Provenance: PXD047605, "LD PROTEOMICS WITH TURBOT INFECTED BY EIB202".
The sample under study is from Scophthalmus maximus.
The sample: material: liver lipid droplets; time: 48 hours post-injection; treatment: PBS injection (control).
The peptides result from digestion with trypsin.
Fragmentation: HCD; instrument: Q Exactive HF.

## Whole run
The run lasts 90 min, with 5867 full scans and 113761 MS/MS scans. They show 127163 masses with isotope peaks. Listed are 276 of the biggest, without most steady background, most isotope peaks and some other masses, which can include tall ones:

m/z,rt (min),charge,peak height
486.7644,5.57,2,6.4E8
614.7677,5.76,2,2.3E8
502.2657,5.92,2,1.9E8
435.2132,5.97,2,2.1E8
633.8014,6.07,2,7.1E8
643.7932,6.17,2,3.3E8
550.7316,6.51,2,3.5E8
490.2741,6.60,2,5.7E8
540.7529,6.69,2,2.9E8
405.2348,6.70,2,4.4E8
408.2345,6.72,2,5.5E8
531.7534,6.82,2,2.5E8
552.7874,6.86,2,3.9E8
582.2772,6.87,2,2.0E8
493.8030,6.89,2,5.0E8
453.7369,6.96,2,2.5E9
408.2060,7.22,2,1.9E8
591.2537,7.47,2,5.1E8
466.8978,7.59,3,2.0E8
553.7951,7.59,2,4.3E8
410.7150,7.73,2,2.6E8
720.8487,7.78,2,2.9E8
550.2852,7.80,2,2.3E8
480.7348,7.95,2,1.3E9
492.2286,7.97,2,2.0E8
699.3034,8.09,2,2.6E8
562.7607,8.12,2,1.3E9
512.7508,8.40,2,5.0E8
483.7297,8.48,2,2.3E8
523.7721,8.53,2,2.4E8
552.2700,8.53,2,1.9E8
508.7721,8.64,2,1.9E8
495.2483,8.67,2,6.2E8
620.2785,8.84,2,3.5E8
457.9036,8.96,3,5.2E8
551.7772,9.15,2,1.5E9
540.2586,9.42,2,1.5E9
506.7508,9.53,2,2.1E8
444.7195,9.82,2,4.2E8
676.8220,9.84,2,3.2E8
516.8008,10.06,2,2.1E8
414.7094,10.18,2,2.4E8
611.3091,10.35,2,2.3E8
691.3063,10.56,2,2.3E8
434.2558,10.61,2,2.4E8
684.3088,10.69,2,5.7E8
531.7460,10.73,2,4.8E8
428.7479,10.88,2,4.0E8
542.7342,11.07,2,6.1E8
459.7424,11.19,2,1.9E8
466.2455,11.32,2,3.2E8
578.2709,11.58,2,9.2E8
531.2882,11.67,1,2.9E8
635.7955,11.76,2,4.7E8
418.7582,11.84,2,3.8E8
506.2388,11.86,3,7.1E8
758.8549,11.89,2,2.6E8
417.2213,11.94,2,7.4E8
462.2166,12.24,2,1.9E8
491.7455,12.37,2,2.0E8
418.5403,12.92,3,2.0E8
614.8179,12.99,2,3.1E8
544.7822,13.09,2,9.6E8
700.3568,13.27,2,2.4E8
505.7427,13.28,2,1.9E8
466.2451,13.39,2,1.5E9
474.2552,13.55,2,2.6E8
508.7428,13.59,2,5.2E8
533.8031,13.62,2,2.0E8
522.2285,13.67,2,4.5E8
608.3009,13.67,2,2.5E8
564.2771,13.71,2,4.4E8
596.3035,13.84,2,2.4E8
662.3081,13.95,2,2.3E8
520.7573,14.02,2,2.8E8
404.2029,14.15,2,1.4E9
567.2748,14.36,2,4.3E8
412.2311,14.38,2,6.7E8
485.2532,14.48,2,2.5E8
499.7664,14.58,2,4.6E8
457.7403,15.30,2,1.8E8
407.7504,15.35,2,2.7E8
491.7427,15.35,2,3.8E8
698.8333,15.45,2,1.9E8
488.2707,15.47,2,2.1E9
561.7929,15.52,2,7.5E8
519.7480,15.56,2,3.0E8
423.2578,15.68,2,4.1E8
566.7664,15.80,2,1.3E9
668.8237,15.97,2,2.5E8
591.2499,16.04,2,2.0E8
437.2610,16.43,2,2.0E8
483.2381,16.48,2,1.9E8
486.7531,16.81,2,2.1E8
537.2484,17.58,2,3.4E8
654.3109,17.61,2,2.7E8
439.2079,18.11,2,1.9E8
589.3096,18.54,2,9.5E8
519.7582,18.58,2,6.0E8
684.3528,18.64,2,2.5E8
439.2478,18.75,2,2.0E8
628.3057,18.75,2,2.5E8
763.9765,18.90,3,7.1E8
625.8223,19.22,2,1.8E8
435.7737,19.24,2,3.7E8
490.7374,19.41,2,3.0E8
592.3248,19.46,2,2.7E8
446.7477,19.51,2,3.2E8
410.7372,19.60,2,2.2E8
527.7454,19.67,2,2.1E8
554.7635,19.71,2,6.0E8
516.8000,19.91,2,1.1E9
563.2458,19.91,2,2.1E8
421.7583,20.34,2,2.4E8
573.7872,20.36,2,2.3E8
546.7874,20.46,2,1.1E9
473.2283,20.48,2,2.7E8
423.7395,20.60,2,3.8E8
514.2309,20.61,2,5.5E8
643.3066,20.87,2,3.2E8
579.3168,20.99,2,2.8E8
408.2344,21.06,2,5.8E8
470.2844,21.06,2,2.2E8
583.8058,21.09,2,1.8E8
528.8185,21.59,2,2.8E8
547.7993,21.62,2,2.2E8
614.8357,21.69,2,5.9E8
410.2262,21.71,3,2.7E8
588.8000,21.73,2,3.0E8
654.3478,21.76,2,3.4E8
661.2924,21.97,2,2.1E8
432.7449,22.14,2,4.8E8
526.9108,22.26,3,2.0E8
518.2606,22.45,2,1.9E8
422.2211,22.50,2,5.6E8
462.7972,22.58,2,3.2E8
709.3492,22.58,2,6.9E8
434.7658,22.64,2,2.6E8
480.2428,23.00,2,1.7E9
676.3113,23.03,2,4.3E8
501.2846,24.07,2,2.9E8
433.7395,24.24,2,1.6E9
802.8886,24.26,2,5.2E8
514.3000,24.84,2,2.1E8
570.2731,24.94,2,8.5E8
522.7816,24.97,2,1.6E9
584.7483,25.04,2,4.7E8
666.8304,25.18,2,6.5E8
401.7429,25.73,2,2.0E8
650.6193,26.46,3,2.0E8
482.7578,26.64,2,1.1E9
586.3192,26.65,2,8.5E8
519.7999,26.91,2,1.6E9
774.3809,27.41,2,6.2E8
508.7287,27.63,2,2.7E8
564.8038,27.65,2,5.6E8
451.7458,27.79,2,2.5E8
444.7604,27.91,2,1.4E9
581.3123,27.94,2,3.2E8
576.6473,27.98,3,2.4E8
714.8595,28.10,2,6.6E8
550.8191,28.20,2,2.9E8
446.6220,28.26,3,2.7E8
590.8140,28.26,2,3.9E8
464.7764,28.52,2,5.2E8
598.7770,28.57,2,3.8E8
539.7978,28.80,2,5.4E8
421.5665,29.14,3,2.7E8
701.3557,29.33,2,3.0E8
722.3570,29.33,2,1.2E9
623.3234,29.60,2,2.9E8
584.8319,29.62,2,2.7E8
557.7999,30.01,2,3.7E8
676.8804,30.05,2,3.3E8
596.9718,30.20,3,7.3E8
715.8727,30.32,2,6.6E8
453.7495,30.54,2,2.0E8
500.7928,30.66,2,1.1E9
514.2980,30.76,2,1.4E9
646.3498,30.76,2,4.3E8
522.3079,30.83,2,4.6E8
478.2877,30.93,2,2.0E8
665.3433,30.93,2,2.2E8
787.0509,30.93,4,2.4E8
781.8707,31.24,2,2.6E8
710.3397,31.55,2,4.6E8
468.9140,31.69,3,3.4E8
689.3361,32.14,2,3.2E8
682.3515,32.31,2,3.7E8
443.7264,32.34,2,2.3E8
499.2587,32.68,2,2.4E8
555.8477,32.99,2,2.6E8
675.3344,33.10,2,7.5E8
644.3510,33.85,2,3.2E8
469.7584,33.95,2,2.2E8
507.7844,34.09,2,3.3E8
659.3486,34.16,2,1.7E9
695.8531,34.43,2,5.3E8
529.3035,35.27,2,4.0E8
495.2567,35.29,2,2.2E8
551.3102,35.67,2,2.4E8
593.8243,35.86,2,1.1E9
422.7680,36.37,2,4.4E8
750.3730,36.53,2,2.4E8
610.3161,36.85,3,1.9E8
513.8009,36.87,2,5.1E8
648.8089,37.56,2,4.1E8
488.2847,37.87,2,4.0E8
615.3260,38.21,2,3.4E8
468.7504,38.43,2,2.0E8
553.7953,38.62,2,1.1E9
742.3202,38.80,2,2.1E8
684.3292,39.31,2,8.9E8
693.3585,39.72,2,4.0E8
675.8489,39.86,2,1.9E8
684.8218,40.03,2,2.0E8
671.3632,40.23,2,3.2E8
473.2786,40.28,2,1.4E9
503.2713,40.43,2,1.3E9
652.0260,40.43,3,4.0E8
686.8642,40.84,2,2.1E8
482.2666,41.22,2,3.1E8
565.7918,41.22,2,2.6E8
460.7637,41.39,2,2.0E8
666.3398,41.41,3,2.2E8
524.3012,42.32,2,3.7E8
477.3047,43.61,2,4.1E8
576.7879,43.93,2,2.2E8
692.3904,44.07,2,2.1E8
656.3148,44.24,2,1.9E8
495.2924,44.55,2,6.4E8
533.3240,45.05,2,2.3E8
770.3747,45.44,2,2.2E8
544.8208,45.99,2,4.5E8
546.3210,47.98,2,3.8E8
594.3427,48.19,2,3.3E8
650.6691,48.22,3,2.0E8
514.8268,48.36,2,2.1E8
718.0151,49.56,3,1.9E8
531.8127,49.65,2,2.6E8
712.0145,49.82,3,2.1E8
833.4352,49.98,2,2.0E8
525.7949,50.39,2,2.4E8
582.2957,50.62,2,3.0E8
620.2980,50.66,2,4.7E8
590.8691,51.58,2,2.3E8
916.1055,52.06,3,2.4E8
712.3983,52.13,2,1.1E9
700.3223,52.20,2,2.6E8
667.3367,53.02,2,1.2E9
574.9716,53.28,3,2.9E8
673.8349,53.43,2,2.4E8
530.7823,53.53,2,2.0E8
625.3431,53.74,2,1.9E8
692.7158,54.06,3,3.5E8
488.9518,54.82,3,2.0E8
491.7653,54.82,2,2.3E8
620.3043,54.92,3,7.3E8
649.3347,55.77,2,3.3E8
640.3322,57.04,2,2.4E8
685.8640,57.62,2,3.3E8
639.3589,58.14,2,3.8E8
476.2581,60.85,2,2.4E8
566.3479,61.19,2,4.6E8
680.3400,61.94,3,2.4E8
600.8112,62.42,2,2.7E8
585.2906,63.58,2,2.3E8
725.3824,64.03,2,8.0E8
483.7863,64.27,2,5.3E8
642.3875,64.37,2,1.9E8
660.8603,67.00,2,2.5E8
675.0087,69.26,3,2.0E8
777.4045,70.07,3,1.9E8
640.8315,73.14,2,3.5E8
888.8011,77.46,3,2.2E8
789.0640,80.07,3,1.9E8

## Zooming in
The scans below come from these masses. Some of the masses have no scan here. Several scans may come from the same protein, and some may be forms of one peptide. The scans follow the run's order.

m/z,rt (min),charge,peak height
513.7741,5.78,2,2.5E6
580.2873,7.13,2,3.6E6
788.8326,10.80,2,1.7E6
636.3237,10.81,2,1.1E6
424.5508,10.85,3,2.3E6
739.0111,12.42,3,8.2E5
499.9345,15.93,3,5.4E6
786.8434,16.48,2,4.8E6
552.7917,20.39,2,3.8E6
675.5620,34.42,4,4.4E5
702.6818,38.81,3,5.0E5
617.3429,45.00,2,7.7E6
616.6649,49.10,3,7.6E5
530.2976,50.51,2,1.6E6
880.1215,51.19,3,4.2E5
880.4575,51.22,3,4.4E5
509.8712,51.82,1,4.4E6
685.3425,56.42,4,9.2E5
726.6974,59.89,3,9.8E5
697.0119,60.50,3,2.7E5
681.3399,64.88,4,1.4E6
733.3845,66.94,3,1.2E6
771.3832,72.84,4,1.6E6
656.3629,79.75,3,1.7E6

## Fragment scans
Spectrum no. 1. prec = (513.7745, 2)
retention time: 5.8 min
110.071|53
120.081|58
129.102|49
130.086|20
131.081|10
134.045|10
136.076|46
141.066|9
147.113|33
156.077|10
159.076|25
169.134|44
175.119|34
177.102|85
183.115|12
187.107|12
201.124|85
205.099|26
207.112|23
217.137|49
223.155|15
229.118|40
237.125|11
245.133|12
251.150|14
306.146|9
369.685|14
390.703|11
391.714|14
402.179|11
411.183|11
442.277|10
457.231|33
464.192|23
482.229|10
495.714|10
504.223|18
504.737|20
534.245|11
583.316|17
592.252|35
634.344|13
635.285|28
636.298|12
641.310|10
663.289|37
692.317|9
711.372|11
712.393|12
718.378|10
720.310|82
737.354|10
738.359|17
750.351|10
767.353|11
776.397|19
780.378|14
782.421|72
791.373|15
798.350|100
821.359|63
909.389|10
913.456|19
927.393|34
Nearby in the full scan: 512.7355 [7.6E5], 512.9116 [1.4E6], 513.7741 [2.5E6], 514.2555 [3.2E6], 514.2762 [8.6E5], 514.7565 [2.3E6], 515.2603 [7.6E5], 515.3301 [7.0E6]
Best candidate: LMAQHEGIK (0.99)
Labelled peaks: 110.071 [Imm-H] | 129.102 [y1-H2O] | 130.086 [y1-NH3] | 147.113 [y1] | 217.137 [a2] | 245.133 [b2] | 391.714 [y7(2+)] | 457.231 [y8(2+)] | 583.316 [y5] | 692.317 [b6-H2O] | 711.372 [y6] | 767.353 [b7] | 782.421 [y7] | 913.456 [y8]

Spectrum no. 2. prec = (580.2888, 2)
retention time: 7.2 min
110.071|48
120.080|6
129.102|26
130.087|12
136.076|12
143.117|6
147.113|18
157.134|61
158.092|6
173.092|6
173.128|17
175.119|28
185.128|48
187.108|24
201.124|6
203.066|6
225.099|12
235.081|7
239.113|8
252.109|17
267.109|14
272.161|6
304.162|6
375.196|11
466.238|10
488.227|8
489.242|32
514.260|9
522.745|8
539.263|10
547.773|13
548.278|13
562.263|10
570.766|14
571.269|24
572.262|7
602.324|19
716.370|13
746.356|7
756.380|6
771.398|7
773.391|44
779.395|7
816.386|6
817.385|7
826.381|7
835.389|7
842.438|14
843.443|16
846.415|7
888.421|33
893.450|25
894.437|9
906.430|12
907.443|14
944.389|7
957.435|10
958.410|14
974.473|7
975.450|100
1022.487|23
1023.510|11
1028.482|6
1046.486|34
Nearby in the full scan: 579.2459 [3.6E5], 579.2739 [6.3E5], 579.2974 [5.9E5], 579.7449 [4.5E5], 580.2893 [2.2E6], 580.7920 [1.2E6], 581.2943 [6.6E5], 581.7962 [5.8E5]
Best candidate: LASDGNINAER (0.99)
Labelled peaks: 157.134 [a2] | 158.092 [y1-NH3] | 175.119 [y1] | 185.128 [b2] | 203.066 [internal SD] | 272.161 [b3] | 304.162 [y2] | 375.196 [y3] | 488.227 [y9(2+)] | 489.242 [y4] | 602.324 [y5] | 716.370 [y6] | 773.391 [y7] | 888.421 [y8] | 957.435 [y9-H2O] | 975.450 [y9] | 1028.482 [y10-H2O] | 1046.486 [y10]

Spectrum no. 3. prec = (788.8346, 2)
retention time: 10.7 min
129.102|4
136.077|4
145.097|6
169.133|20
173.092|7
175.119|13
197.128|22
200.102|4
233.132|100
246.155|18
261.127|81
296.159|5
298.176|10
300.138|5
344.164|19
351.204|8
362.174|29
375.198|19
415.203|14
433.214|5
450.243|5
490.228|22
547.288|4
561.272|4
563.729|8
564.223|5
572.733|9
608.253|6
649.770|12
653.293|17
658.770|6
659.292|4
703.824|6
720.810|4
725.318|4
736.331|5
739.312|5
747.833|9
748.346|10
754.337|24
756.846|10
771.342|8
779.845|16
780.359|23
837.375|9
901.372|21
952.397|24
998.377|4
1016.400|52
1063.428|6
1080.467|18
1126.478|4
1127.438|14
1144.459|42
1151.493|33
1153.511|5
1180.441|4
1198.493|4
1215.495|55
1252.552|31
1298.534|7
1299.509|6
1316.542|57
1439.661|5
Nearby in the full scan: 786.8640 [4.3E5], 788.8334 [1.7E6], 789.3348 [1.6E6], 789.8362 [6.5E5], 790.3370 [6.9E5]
Best candidate: M[+15.9949]LTAQDM[+15.9949]TYDEAR (0.99)
Labelled peaks: 136.077 [Imm-Y] | 145.097 [internal TA-CO] | 173.092 [internal TA] | 175.119 [y1] | 197.128 [b2-CH4SO] | 200.102 [internal AQ] | 233.132 [a2] | 246.155 [y2] | 261.127 [b2] | 298.176 [b3-CH4SO] | 344.164 [b3-H2O] | 362.174 [b3] | 375.198 [y3] | 415.203 [b4-H2O] | 433.214 [b4] | 490.228 [y4] | 561.272 [b5] | 563.729 [y9-H2O(2+)] | 564.223 [y9-NH3(2+)] | 572.733 [y9(2+)] | 608.253 [y10(2+)] | 649.770 [y11-H2O(2+)] | 653.293 [y5] | 658.770 [y11(2+)] | 736.331 [y6-H2O] | 754.337 [y6] | 837.375 [y7-CH4SO] | 901.372 [y7] | 952.397 [y8-CH4SO] | 1016.400 [y8] | 1080.467 [y9-CH4SO] | 1127.438 [y9-NH3] | 1144.459 [y9] | 1151.493 [y10-CH4SO] | 1215.495 [y10] | 1252.552 [y11-CH4SO] | 1298.534 [y11-H2O] | 1299.509 [y11-NH3] | 1316.542 [y11]

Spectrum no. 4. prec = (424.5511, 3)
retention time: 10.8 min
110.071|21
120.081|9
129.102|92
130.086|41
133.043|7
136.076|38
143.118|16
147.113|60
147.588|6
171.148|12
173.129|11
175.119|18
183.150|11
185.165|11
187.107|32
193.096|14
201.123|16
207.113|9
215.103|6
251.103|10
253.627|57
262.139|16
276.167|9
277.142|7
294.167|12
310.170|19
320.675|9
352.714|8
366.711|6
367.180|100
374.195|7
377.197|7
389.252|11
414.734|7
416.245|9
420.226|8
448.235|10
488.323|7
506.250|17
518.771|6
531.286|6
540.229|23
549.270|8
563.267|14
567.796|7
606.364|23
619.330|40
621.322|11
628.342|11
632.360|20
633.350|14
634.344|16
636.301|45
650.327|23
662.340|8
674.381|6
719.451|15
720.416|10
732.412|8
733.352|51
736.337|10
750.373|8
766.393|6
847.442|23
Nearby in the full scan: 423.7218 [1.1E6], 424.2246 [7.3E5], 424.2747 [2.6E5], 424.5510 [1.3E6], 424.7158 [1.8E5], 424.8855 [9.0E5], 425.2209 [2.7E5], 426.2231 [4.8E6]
Best candidate: HRPDLIDYDK (0.99)
Labelled peaks: 110.071 [Imm-H] | 129.102 [y1-H2O] | 130.086 [y1-NH3] | 136.076 [Imm-Y] | 147.113 [y1] | 147.588 [b2(2+)] | 187.107 [b3-H2O(2+)] | 253.627 [b4(2+)] | 262.139 [y2] | 277.142 [b2-NH3] | 294.167 [b2] | 310.170 [b5(2+)] | 366.711 [b6(2+)] | 374.195 [b3-NH3] | 506.250 [b4] | 540.229 [y4] | 563.267 [b9(2+)] | 567.796 [y9(2+)] | 619.330 [b5] | 732.412 [b6] | 766.393 [y6] | 847.442 [b7]

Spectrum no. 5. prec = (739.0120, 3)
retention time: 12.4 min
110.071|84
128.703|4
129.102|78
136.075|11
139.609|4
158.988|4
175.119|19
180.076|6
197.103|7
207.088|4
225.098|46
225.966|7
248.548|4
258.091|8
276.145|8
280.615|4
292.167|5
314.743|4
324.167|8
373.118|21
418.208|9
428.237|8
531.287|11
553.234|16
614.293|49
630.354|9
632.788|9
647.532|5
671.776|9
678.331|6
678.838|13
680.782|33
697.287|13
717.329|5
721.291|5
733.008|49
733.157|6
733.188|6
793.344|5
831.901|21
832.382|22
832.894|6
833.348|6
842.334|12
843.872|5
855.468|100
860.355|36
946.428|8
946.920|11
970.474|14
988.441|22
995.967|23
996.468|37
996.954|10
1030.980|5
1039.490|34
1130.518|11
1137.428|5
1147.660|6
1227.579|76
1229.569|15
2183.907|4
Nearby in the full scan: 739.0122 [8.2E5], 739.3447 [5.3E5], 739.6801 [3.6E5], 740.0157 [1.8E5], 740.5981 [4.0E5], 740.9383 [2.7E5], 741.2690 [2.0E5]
Best candidate: HSVNDSGYKPC[+57.0215]DPQVIQDR (0.99)
Labelled peaks: 110.071 [Imm-H] | 136.075 [Imm-Y] | 175.119 [y1] | 197.103 [a2] | 207.088 [b2-H2O] | 225.098 [b2] | 258.091 [internal PC[+57.0215]] | 292.167 [internal YK] | 324.167 [b3] | 373.118 [internal PC[+57.0215]D] | 418.208 [y3] | 428.237 [y7(2+)] | 531.287 [y4] | 553.234 [b5] | 614.293 [y10(2+)] | 630.354 [y5] | 671.776 [b12-H2O(2+)] | 678.331 [y11(2+)] | 680.782 [b12(2+)] | 697.287 [b7] | 733.008 [p-H2O(3+)] | 793.344 [b14(2+)] | 831.901 [y14(2+)] | 842.334 [b8-H2O] | 855.468 [y7] | 860.355 [b8] | 946.428 [y16(2+)] | 988.441 [b9] | 995.967 [y17(2+)] | 996.468 [y17(2+) 13C] | 1030.980 [y18-NH3(2+)] | 1039.490 [y18(2+)] | 1130.518 [y9] | 1227.579 [y10]

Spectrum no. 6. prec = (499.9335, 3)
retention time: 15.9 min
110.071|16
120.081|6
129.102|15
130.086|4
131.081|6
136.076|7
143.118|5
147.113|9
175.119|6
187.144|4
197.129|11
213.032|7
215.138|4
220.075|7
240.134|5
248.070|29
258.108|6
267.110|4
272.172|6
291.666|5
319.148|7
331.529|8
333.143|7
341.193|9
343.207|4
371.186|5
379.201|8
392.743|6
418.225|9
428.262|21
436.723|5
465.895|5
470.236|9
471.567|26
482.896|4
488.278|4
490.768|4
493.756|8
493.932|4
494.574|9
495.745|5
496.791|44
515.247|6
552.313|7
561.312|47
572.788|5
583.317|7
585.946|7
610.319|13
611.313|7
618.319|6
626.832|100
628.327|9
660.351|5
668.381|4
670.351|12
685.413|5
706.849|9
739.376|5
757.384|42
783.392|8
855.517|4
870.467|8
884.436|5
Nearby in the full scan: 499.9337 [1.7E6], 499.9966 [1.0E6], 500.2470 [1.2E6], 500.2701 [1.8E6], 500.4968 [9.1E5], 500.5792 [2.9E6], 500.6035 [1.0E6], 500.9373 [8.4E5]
Best candidate: EKEQILSSLEHGK (0.99)
Labelled peaks: 110.071 [Imm-H] | 129.102 [y1-H2O] | 130.086 [y1-NH3] | 147.113 [y1] | 240.134 [b2-H2O] | 341.193 [y3] | 470.236 [y4] | 493.932 [p-H2O(3+)] | 515.247 [b4] | 583.317 [y5] | 610.319 [b5-H2O] | 628.327 [b5] | 670.351 [y6] | 739.376 [y7-H2O] | 757.384 [y7] | 870.467 [y8]

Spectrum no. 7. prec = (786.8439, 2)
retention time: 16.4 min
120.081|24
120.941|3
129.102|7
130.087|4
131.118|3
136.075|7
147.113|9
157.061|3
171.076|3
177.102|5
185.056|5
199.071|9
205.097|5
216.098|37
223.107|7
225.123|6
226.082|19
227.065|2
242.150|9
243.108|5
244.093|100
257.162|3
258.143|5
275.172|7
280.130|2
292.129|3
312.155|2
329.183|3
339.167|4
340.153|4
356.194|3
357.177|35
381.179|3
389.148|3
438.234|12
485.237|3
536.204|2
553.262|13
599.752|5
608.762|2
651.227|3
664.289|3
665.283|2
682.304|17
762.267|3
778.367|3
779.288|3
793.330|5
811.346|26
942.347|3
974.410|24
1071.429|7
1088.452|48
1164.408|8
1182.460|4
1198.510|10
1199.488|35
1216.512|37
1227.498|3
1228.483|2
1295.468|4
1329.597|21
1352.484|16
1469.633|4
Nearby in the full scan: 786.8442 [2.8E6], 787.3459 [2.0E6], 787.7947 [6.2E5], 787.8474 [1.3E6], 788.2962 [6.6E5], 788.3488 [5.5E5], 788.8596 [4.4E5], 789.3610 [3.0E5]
Best candidate: NEIQNYEEDYQK (0.99)
Labelled peaks: 129.102 [y1-H2O] | 130.087 [y1-NH3] | 136.075 [Imm-Y] | 147.113 [y1] | 216.098 [a2] | 226.082 [b2-H2O] | 227.065 [b2-NH3] | 242.150 [internal IQ] | 243.108 [internal QN] | 244.093 [b2] | 257.162 [y2-H2O] | 258.143 [y2-NH3] | 275.172 [y2] | 292.129 [internal YQ] | 329.183 [a3] | 339.167 [b3-H2O] | 340.153 [b3-NH3] | 356.194 [internal IQN] | 357.177 [b3] | 438.234 [y3] | 485.237 [b4] | 553.262 [y4] | 599.752 [y9-H2O(2+)] | 608.762 [y9(2+)] | 664.289 [y5-H2O] | 665.283 [y5-NH3] | 682.304 [y5] | 793.330 [y6-H2O] | 811.346 [y6] | 974.410 [y7] | 1071.429 [y8-NH3] | 1088.452 [y8] | 1198.510 [y9-H2O] | 1199.488 [y9-NH3] | 1216.512 [y9] | 1329.597 [y10]

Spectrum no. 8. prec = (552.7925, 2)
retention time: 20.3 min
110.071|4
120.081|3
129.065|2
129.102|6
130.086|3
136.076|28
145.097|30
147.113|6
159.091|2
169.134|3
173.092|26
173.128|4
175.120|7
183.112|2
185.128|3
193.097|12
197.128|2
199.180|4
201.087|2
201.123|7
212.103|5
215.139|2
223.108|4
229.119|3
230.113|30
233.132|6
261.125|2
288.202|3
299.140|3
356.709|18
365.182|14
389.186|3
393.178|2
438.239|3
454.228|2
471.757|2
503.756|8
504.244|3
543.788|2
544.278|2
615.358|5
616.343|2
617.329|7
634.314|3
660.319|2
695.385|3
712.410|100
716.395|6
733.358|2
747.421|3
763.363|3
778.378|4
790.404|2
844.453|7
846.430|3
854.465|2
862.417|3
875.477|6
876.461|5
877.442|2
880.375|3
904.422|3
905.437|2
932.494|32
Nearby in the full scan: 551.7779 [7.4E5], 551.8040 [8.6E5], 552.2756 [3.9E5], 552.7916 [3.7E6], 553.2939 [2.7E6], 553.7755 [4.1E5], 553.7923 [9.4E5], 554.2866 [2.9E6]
Best candidate: TAGYPNVNIR (0.99)
Labelled peaks: 129.065 [internal AG] | 136.076 [Imm-Y] | 145.097 [a2] | 173.092 [b2] | 175.120 [y1] | 212.103 [b3-H2O] | 230.113 [b3] | 261.125 [internal YP] | 288.202 [y2] | 356.709 [y6(2+)] | 365.182 [a4] | 393.178 [b4] | 438.239 [y7(2+)] | 543.788 [p-H2O(2+)] | 544.278 [p-NH3(2+)] | 615.358 [y5] | 695.385 [y6-NH3] | 712.410 [y6] | 875.477 [y7] | 932.494 [y8]

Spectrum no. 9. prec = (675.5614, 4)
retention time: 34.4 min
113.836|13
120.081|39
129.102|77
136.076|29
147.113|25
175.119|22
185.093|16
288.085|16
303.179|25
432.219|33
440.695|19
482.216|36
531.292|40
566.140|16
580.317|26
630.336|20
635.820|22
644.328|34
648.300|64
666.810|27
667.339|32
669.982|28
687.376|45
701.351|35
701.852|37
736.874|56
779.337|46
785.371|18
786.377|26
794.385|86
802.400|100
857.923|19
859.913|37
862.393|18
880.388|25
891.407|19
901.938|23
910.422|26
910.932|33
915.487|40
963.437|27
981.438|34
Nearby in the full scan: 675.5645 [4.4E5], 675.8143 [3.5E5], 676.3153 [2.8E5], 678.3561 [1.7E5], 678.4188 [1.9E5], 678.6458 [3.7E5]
Best candidate: KQEDFMTTMDANEDKIN[+0.9840]GVVEAGR (0.99)
Labelled peaks: 120.081 [Imm-F] | 175.119 [y1] | 185.093 [b3-NH3(2+)] | 303.179 [y3] | 432.219 [y4] | 440.695 [b7(2+)] | 482.216 [b8-H2O(2+)] | 531.292 [y5] | 635.820 [y12-NH3(2+)] | 644.328 [y12(2+)] | 648.300 [b5] | 687.376 [y7] | 701.351 [y13(2+)] | 701.852 [y13(2+) 13C] | 736.874 [y14(2+)] | 779.337 [b6] | 785.371 [y8-NH3] | 794.385 [y15(2+)] | 802.400 [y8] | 859.913 [y16(2+)] | 880.388 [b7] | 910.422 [y17(2+)] | 915.487 [y9] | 963.437 [b8-H2O] | 981.438 [b8]

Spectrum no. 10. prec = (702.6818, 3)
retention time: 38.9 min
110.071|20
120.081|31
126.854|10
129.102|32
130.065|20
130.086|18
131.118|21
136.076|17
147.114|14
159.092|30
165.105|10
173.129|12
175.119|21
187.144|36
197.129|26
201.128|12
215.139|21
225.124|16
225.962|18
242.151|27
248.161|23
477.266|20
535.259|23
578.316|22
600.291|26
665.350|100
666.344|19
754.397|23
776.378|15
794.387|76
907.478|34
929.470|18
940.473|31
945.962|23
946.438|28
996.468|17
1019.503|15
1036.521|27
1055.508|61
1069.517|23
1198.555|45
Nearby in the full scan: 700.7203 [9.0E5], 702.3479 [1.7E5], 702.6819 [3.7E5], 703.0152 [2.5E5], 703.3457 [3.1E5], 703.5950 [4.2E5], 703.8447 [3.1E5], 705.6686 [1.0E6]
Best candidate: LTALHAM[+15.9949]WEELESTTQTK with an M+1 precursor (0.98)
Labelled peaks: 110.071 [Imm-H] | 129.102 [y1-H2O] | 130.086 [y1-NH3] | 147.114 [y1] | 159.092 [Imm-W] | 187.144 [a2] | 197.129 [b2-H2O] | 215.139 [b2] | 248.161 [y2] | 477.266 [y4] | 535.259 [b9(2+)] | 578.316 [y5] | 665.350 [y6] | 754.397 [b7] | 776.378 [y7-H2O] | 794.387 [y7] | 907.478 [y8] | 940.473 [b8] | 945.962 [y16(2+)] | 996.468 [y17(2+)] | 1019.503 [y9-NH3] | 1036.521 [y9] | 1069.517 [b9] | 1198.555 [b10]

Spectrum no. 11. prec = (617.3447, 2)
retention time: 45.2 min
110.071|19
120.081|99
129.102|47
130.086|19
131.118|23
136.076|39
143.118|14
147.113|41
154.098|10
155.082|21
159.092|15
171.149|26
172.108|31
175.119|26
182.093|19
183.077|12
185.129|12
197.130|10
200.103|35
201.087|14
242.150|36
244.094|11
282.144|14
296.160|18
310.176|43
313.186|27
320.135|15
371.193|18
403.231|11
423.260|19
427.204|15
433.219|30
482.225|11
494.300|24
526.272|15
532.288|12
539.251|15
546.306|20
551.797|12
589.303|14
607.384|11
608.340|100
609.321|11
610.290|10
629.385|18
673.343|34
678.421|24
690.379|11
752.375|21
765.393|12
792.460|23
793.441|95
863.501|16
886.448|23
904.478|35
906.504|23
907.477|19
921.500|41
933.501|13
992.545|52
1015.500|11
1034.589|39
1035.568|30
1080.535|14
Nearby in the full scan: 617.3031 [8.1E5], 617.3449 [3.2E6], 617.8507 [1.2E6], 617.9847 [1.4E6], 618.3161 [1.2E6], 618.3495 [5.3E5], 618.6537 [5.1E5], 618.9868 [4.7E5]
Best candidate: QALQDALALYK (0.99)
Labelled peaks: 129.102 [y1-H2O] | 130.086 [y1-NH3] | 136.076 [Imm-Y] | 147.113 [y1] | 172.108 [a2] | 182.093 [b2-H2O] | 183.077 [b2-NH3] | 185.129 [internal AL] | 200.103 [b2] | 242.150 [internal LQ] | 244.094 [internal QD] | 296.160 [b3-NH3] | 310.176 [y2] | 313.186 [b3] | 371.193 [internal DALA] | 423.260 [y3] | 494.300 [y4] | 539.251 [b5-NH3] | 607.384 [y5] | 608.340 [p-H2O(2+)] | 610.290 [b6-NH3] | 678.421 [y6] | 793.441 [y7] | 904.478 [y8-NH3] | 906.504 [b9-H2O] | 907.477 [b9-NH3] | 921.500 [y8] | 1034.589 [y9]
Apparently also in the isolation window: KLTAEFFEGGVFVHDR, charge 3, m/z 617.99; its peaks: 175.119 [y1] | 427.204 [y3] | 526.272 [y4] | 673.343 [y5] | 690.379 [b6] | 886.448 [y8] | 1015.500 [y9] | 1080.535 [b10]

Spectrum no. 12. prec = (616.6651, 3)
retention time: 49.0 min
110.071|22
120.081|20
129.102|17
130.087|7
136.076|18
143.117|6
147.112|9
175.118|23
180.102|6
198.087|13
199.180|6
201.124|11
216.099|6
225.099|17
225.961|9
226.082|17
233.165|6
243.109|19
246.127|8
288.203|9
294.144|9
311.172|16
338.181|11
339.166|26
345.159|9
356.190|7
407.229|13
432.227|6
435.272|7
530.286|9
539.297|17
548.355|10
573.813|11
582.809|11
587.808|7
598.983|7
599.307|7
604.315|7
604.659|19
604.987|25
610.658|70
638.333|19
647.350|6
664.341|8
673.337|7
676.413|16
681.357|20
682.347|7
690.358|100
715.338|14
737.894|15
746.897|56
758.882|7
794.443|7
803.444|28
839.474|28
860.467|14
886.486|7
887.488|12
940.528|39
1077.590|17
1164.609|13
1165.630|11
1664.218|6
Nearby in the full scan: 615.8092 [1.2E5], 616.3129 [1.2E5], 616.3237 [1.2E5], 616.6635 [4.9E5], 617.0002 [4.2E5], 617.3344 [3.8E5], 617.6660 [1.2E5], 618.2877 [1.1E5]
Best candidate: QNLLSQSHTYQLFLR (0.99)
Labelled peaks: 110.071 [Imm-H] | 120.081 [Imm-F] | 136.076 [Imm-Y] | 175.118 [y1] | 198.087 [internal SQ-H2O] | 201.124 [internal LS] | 216.099 [internal SQ] | 225.099 [b2-H2O] | 226.082 [b2-NH3] | 243.109 [b2] | 288.203 [y2] | 338.181 [b3-H2O] | 339.166 [b3-NH3] | 356.190 [b3] | 435.272 [y3] | 530.286 [y8-H2O(2+)] | 539.297 [y8(2+)] | 548.355 [y4] | 573.813 [y9-H2O(2+)] | 582.809 [y9(2+)] | 610.658 [p-H2O(3+)] | 638.333 [y10-NH3(2+)] | 676.413 [y5] | 681.357 [y11-H2O(2+)] | 690.358 [y11(2+)] | 737.894 [y12-H2O(2+)] | 746.897 [y12(2+)] | 794.443 [y13-H2O(2+)] | 803.444 [y13(2+)] | 839.474 [y6] | 860.467 [y14(2+)] | 940.528 [y7] | 1077.590 [y8] | 1164.609 [y9]

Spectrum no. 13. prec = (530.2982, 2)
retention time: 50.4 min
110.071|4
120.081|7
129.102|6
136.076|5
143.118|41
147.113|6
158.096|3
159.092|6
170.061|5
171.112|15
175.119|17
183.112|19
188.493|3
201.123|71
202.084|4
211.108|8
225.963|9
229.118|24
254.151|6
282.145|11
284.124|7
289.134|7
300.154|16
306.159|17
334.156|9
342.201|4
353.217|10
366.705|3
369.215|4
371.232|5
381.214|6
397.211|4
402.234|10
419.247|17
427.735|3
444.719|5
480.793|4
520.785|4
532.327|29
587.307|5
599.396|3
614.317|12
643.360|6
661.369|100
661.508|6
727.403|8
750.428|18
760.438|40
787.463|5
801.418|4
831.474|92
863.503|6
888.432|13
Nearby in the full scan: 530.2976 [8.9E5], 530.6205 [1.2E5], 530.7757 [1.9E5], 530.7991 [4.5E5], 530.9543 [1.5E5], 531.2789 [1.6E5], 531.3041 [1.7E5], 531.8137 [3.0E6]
Best candidate: EVAVELLMR (0.99)
Labelled peaks: 143.118 [internal VA-CO] | 171.112 [internal VA] | 175.119 [y1] | 201.123 [a2] | 211.108 [b2-H2O] | 229.118 [b2] | 282.145 [b3-H2O] | 289.134 [y2-NH3] | 300.154 [b3] | 306.159 [y2] | 342.201 [internal VEL] | 381.214 [b4-H2O] | 419.247 [y3] | 532.327 [y4] | 643.360 [y5-H2O] | 661.369 [y5] | 760.438 [y6] | 831.474 [y7]

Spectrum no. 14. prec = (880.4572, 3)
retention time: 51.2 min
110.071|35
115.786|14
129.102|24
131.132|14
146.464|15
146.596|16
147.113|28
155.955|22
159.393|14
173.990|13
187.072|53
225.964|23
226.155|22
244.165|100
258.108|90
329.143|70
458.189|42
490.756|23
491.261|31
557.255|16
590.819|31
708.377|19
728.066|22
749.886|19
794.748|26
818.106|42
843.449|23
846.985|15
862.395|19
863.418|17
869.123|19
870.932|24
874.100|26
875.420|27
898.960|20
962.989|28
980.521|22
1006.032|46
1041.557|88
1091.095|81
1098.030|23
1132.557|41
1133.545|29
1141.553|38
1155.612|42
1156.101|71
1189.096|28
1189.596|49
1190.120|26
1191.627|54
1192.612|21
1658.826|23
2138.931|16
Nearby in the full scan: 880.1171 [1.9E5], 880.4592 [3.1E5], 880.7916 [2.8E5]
Best candidate: DAAAEVASYRPVIDSLHEQAASLPK with an M+1 precursor (0.99)
Labelled peaks: 110.071 [Imm-H] | 129.102 [y1-H2O] | 147.113 [y1] | 187.072 [b2] | 226.155 [y2-H2O] | 244.165 [y2] | 258.108 [b3] | 329.143 [b4] | 458.189 [b5] | 490.756 [y9(2+)] | 491.261 [y9(2+) 13C] | 557.255 [b6] | 590.819 [y11(2+)] | 843.449 [y8] | 874.100 [p-H2O(3+)] | 962.989 [b18(2+)] | 980.521 [y9] | 1006.032 [y18(2+)] | 1041.557 [y19(2+)] | 1091.095 [y20(2+)] | 1098.030 [b21(2+)] | 1132.557 [b22-H2O(2+)] | 1141.553 [b22(2+)] | 1155.612 [y21(2+)] | 1189.096 [b23-H2O(2+)] | 1189.596 [b23-NH3(2+)] | 1658.826 [b16]

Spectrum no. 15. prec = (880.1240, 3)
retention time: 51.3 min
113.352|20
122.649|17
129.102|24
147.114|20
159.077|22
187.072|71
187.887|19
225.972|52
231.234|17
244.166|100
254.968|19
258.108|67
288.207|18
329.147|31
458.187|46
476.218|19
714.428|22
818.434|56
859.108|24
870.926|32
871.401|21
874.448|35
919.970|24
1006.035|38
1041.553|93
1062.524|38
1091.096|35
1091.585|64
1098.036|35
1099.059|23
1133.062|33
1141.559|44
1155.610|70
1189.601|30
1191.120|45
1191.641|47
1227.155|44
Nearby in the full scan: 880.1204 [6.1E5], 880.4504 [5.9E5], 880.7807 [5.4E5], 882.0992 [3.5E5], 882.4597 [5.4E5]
Best candidate: DAAAEVASYRPVIDSLHEQAASLPK (0.99)
Labelled peaks: 129.102 [y1-H2O] | 147.114 [y1] | 159.077 [a2] | 187.072 [b2] | 244.166 [y2] | 258.108 [b3] | 329.147 [b4] | 458.187 [b5] | 874.448 [p-NH3(3+)] | 1006.035 [y18(2+)] | 1041.553 [y19(2+)] | 1062.524 [b20(2+)] | 1091.096 [y20(2+)] | 1098.036 [b21(2+)] | 1141.559 [b22(2+)] | 1155.610 [y21(2+)] | 1189.601 [b23-NH3(2+)] | 1191.120 [y22(2+)]

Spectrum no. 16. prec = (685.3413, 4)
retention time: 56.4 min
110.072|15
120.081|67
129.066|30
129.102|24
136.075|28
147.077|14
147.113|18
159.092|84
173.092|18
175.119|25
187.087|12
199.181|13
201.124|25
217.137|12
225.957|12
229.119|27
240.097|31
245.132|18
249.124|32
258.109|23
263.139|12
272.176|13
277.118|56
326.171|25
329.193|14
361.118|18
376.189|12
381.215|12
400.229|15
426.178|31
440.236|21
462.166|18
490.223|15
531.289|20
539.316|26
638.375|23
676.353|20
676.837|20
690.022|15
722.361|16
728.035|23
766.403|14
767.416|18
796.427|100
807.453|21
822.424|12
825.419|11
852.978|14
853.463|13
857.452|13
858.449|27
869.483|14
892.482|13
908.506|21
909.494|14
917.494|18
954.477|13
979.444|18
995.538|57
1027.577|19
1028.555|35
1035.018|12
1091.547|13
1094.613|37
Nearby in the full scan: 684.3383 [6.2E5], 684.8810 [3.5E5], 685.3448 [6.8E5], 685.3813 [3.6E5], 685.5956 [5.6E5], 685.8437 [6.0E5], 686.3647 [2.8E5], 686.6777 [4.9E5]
Best candidate: EQWLNSM[+15.9949]EIPEKLEDLEVVQHR (0.99)
Labelled peaks: 110.072 [Imm-H] | 159.092 [Imm-W] | 175.119 [y1] | 240.097 [b2-H2O] | 258.109 [b2] | 426.178 [b3-H2O] | 440.236 [y3] | 531.289 [y13(3+)] | 638.375 [y5] | 690.022 [y17(3+)] | 728.035 [y18(3+)] | 767.416 [y6] | 796.427 [y13(2+)] | 852.978 [y14(2+)] | 917.494 [y15(2+)] | 995.538 [y8] | 1091.547 [y18(2+)]

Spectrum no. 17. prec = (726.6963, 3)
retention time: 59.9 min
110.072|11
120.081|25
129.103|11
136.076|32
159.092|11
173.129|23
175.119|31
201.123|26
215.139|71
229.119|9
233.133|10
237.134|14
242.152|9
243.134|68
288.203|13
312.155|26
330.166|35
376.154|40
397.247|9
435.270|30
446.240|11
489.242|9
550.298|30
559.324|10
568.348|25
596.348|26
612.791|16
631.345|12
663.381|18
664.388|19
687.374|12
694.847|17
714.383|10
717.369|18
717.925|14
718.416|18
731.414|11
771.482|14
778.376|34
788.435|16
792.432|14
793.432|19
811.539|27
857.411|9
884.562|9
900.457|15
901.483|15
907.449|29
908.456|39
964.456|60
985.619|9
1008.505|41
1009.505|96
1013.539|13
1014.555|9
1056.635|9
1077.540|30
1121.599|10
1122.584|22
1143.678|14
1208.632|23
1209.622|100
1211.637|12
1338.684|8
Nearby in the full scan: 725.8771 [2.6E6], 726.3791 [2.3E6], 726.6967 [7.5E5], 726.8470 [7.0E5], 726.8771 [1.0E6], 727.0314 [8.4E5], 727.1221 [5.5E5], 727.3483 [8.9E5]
Best candidate: VAHLEFC[+57.0215]YQELTQLAAER (0.90)
Labelled peaks: 110.072 [Imm-H] | 120.081 [Imm-F] | 136.076 [Imm-Y] | 175.119 [y1] | 446.240 [y4] | 550.298 [b5] | 559.324 [y5] | 687.374 [y6] | 788.435 [y7] | 857.411 [b7] | 1013.539 [y9-NH3]

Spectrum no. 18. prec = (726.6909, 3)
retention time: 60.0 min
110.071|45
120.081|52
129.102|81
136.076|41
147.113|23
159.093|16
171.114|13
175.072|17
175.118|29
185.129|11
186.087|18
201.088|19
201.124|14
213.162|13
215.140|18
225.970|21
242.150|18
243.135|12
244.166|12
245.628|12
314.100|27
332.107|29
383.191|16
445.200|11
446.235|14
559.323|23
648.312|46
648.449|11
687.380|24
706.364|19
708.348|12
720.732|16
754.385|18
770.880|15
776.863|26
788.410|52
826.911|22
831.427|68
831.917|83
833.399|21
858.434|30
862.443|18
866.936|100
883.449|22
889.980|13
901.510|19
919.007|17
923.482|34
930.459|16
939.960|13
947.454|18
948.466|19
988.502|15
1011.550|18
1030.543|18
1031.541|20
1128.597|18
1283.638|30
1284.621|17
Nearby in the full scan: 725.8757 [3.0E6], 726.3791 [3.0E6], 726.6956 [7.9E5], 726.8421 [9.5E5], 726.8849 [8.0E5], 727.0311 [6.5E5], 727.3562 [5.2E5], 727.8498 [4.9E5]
The same precursor as scan 17 and at about the same time. Shared peaks include that scan's y1, y4, y5 and y6.
Best candidate: VAHLEFC[+57.0215]YQELTQLAAER (0.90)
Labelled peaks: 110.071 [Imm-H] | 120.081 [Imm-F] | 136.076 [Imm-Y] | 171.114 [b2] | 175.118 [y1] | 446.235 [y4] | 559.323 [y5] | 687.380 [y6] | 788.410 [y7] | 866.936 [b14(2+)] | 901.510 [y8] | 1030.543 [y9] | 1031.541 [y9 13C]

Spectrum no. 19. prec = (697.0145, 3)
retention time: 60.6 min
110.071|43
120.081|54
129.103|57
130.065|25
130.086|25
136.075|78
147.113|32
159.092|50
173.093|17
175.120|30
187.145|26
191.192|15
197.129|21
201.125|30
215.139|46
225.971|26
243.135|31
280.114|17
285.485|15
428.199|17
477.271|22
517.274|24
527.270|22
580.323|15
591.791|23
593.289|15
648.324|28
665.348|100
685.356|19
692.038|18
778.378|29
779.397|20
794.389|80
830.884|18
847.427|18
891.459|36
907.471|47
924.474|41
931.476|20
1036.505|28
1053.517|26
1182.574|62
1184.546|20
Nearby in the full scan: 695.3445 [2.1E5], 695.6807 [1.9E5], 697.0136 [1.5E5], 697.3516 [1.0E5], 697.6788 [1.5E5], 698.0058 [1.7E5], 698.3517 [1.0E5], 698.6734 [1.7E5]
Best candidate: LTALHAMWEELESTTQTK (0.90)
Labelled peaks: 110.071 [Imm-H] | 129.103 [y1-H2O] | 130.086 [y1-NH3] | 147.113 [y1] | 159.092 [Imm-W] | 173.093 [internal TA] | 187.145 [a2] | 197.129 [b2-H2O] | 215.139 [b2] | 243.135 [internal EL] | 477.271 [y4] | 527.270 [b9(2+)] | 591.791 [b10(2+)] | 648.324 [b11(2+)] | 665.348 [y6] | 794.389 [y7] | 907.471 [y8] | 924.474 [b8] | 1036.505 [y9] | 1053.517 [b9] | 1182.574 [b10]

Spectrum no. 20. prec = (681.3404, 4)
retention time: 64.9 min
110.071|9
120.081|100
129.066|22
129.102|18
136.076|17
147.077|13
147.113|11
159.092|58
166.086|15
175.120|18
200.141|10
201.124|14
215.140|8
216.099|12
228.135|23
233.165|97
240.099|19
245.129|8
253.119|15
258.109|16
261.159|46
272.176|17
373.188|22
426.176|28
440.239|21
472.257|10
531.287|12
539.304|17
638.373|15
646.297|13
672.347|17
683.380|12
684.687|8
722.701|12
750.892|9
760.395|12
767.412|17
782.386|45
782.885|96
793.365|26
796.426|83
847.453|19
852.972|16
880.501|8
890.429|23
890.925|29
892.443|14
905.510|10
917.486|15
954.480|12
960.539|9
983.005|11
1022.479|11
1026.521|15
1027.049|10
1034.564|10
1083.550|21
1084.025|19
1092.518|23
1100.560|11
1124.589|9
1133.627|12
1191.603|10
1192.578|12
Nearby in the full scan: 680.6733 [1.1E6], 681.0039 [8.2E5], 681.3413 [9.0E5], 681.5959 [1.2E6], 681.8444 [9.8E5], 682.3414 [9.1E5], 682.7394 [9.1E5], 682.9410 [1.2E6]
Compared with scan 16, the neutral mass is about 16.00 Da lighter. Recurring here: scan 16's y1, y3, y5, y6, y13(2+), y13(3+), y14(2+) and y15(2+). Moved by the same mass, divided by the ion's charge: that scan's y17(3+) to 684.687, y18(2+) to 1083.550, y18(3+) to 722.701.
Best candidate: EQWLNSMEIPEKLEDLEVVQHR (0.99)
Labelled peaks: 110.071 [Imm-H] | 159.092 [Imm-W] | 175.120 [y1] | 240.099 [b2-H2O] | 258.109 [b2] | 426.176 [b3-H2O] | 440.239 [y3] | 531.287 [y13(3+)] | 539.304 [y4] | 638.373 [y5] | 683.380 [y11(2+)] | 684.687 [y17(3+)] | 722.701 [y18(3+)] | 760.395 [y19(3+)] | 767.412 [y6] | 796.426 [y13(2+)] | 852.972 [y14(2+)] | 880.501 [y7] | 917.486 [y15(2+)] | 983.005 [y16(2+)] | 1026.521 [y17(2+)] | 1083.550 [y18(2+)] | 1084.025 [b18-NH3(2+)] | 1092.518 [b18(2+)]

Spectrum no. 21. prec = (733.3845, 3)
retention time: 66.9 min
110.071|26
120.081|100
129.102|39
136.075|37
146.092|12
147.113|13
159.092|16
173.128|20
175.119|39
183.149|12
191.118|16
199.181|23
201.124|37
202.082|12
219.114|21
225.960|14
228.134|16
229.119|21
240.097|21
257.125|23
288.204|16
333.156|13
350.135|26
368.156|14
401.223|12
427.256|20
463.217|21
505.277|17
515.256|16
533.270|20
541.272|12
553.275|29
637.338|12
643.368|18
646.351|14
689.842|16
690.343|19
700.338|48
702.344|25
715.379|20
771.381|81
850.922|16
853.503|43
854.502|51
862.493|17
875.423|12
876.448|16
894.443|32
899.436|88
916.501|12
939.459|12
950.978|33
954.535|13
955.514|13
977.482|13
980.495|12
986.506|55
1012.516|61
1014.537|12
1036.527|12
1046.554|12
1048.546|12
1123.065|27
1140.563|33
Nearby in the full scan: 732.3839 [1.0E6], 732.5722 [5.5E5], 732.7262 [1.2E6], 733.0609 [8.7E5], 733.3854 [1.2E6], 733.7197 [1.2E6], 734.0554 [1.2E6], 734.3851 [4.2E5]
Best candidate: FANSLIGVQQQLQAFNTYR (0.99)
Labelled peaks: 120.081 [Imm-F] | 136.075 [Imm-Y] | 173.128 [internal SL-CO] | 175.119 [y1] | 191.118 [a2] | 201.124 [internal SL] | 202.082 [internal NS] | 219.114 [b2] | 228.134 [internal VQ] | 257.125 [internal QQ] | 333.156 [b3] | 505.277 [a5] | 515.256 [b5-H2O] | 533.270 [b5] | 553.275 [y4] | 646.351 [b6] | 689.842 [y11-H2O(2+)] | 690.343 [y11-NH3(2+)] | 700.338 [y5] | 771.381 [y6] | 899.436 [y7] | 1012.516 [y8] | 1140.563 [y9]

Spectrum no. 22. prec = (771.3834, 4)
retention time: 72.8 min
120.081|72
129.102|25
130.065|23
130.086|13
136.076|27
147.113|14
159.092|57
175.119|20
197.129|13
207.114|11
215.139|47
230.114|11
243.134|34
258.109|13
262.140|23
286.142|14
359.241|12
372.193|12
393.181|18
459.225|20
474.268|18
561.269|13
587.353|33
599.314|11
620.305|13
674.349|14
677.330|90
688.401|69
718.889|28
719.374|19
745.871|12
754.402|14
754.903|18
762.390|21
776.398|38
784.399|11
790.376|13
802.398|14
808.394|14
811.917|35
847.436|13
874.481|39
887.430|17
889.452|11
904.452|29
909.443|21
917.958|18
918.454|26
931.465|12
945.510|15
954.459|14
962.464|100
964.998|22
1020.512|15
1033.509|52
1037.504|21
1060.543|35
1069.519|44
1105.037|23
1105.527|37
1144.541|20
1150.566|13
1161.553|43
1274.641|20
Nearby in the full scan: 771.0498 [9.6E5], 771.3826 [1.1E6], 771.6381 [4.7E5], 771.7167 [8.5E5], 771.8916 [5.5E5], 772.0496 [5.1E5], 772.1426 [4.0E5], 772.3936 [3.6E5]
Best candidate: RLEEALALHQFQADADDVDAWTLDALR (0.98)
Labelled peaks: 120.081 [Imm-F] | 159.092 [Imm-W] | 175.119 [y1] | 197.129 [internal TL-H2O] | 215.139 [internal TL] | 258.109 [internal ADA] | 286.142 [internal VDA] | 359.241 [y3] | 474.268 [y4] | 587.353 [y5] | 599.314 [b5] | 688.401 [y6] | 718.889 [b12(2+)] | 754.402 [b13(2+)] | 754.903 [b13(2+) 13C] | 811.917 [b14(2+)] | 847.436 [b15(2+)] | 874.481 [y7] | 945.510 [y8] | 962.464 [b17(2+)] | 1060.543 [y9] | 1069.519 [b19(2+)] | 1105.037 [b20(2+)] | 1150.566 [y20(2+)] | 1274.641 [y11]
Apparently also in the isolation window: ELFSPYATQIQEQVGNIMDK, charge 3, m/z 771.05; its peaks: 147.113 [y1] | 243.134 [b2] | 262.140 [y2] | 393.181 [y3] | 620.305 [y5] | 677.330 [y6] | 776.398 [y7] | 808.394 [b7] | 904.452 [y8] | 909.443 [b8] | 1161.553 [y10]

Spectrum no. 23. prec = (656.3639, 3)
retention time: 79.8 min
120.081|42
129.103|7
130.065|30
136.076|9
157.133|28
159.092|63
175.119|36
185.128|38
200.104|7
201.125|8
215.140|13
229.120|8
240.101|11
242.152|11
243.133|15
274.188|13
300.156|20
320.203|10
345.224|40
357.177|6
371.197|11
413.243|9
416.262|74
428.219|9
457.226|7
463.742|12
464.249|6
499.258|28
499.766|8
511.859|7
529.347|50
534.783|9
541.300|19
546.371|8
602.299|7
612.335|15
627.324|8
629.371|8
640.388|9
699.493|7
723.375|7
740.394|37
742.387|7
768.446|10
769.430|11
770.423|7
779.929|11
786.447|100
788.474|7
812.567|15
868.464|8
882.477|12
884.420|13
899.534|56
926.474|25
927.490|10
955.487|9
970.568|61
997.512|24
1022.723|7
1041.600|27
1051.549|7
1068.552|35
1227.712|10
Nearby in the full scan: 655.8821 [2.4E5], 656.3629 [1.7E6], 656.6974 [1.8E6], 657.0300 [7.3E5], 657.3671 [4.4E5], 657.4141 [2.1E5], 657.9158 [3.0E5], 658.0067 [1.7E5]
Best candidate: IADLQAQWAALEQLAAVR (0.99)
Labelled peaks: 157.133 [a2] | 159.092 [Imm-W] | 175.119 [y1] | 185.128 [b2] | 200.104 [internal QA] | 201.125 [internal DL-CO] | 215.140 [internal LE-CO] | 229.120 [internal DL] | 242.152 [internal LQ] | 243.133 [internal LE] | 274.188 [y2] | 300.156 [b3] | 345.224 [y3] | 357.177 [internal DLQ] | 413.243 [b4] | 416.262 [y4] | 529.347 [y5] | 541.300 [b5] | 612.335 [b6] | 723.375 [b7-NH3] | 740.394 [b7] | 786.447 [y7] | 899.534 [y8] | 926.474 [b8] | 927.490 [y17(2+)] | 970.568 [y9] | 997.512 [b9] | 1041.600 [y10] | 1068.552 [b10]

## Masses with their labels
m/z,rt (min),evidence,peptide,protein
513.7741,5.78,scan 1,LMAQHEGIK,Spectrin beta chain (A0A2U9BN63)
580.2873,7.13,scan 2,LASDGNINAER,Spectrin beta chain (A0A2U9BN63)
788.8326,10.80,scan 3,M[+15.9949]LTAQDM[+15.9949]TYDEAR,Spectrin beta chain (A0A2U9BN63)
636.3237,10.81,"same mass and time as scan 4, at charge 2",HRPDLIDYDK,Spectrin beta chain (A0A2U9BN63)
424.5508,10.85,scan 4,HRPDLIDYDK,Spectrin beta chain (A0A2U9BN63)
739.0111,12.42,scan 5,HSVNDSGYKPC[+57.0215]DPQVIQDR,Spectrin beta chain (A0A2U9BN63)
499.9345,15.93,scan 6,EKEQILSSLEHGK,Spectrin beta chain (A0A2U9BN63)
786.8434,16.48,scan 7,NEIQNYEEDYQK,Spectrin beta chain (A0A2U9BN63)
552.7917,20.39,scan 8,TAGYPNVNIR,Spectrin beta chain (A0A2U9BN63)
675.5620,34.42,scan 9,KQEDFMTTMDANEDKIN[+0.9840]GVVEAGR,Spectrin beta chain (A0A2U9BN63)
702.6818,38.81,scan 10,LTALHAM[+15.9949]WEELESTTQTK with an M+1 precursor,Spectrin beta chain (A0A2U9BN63)
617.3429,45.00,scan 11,QALQDALALYK,Spectrin beta chain (A0A2U9BN63)
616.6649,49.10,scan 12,QNLLSQSHTYQLFLR,Spectrin beta chain (A0A2U9BN63)
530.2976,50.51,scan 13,EVAVELLMR,Spectrin beta chain (A0A2U9BN63)
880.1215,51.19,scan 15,DAAAEVASYRPVIDSLHEQAASLPK,Spectrin beta chain (A0A2U9BN63)
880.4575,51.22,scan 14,DAAAEVASYRPVIDSLHEQAASLPK with an M+1 precursor,Spectrin beta chain (A0A2U9BN63)
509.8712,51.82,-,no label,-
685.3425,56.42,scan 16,EQWLNSM[+15.9949]EIPEKLEDLEVVQHR,Spectrin beta chain (A0A2U9BN63)
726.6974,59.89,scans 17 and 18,VAHLEFC[+57.0215]YQELTQLAAER,Spectrin beta chain (A0A2U9BN63)
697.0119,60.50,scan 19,LTALHAMWEELESTTQTK,Spectrin beta chain (A0A2U9BN63)
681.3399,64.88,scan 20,EQWLNSMEIPEKLEDLEVVQHR,Spectrin beta chain (A0A2U9BN63)
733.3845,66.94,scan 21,FANSLIGVQQQLQAFNTYR,Spectrin beta chain (A0A2U9BN63)
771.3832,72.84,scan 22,RLEEALALHQFQADADDVDAWTLDALR,Spectrin beta chain (A0A2U9BN63)
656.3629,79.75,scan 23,IADLQAQWAALEQLAAVR,Spectrin beta chain (A0A2U9BN63)

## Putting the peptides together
- Scans 1, 2, 3, 4, 5, 6, 7, 8, 9, 10, 11, 12, 13, 14, 15, 16, 17, 18, 19, 20, 21, 22 and 23: 19 peptides of Spectrin beta chain (SMAX5B_021566, A0A2U9BN63). These scans cover residues 272-281, 300-309, 415-433, 679-715, 741-753, 804-821, 824-850, 873-897, 928-938, 954-975, 1185-1205, 1247-1261, 1295-1318, 1320-1330, 1347-1355, 1380-1392 and 1440-1457 of its 2424 residues.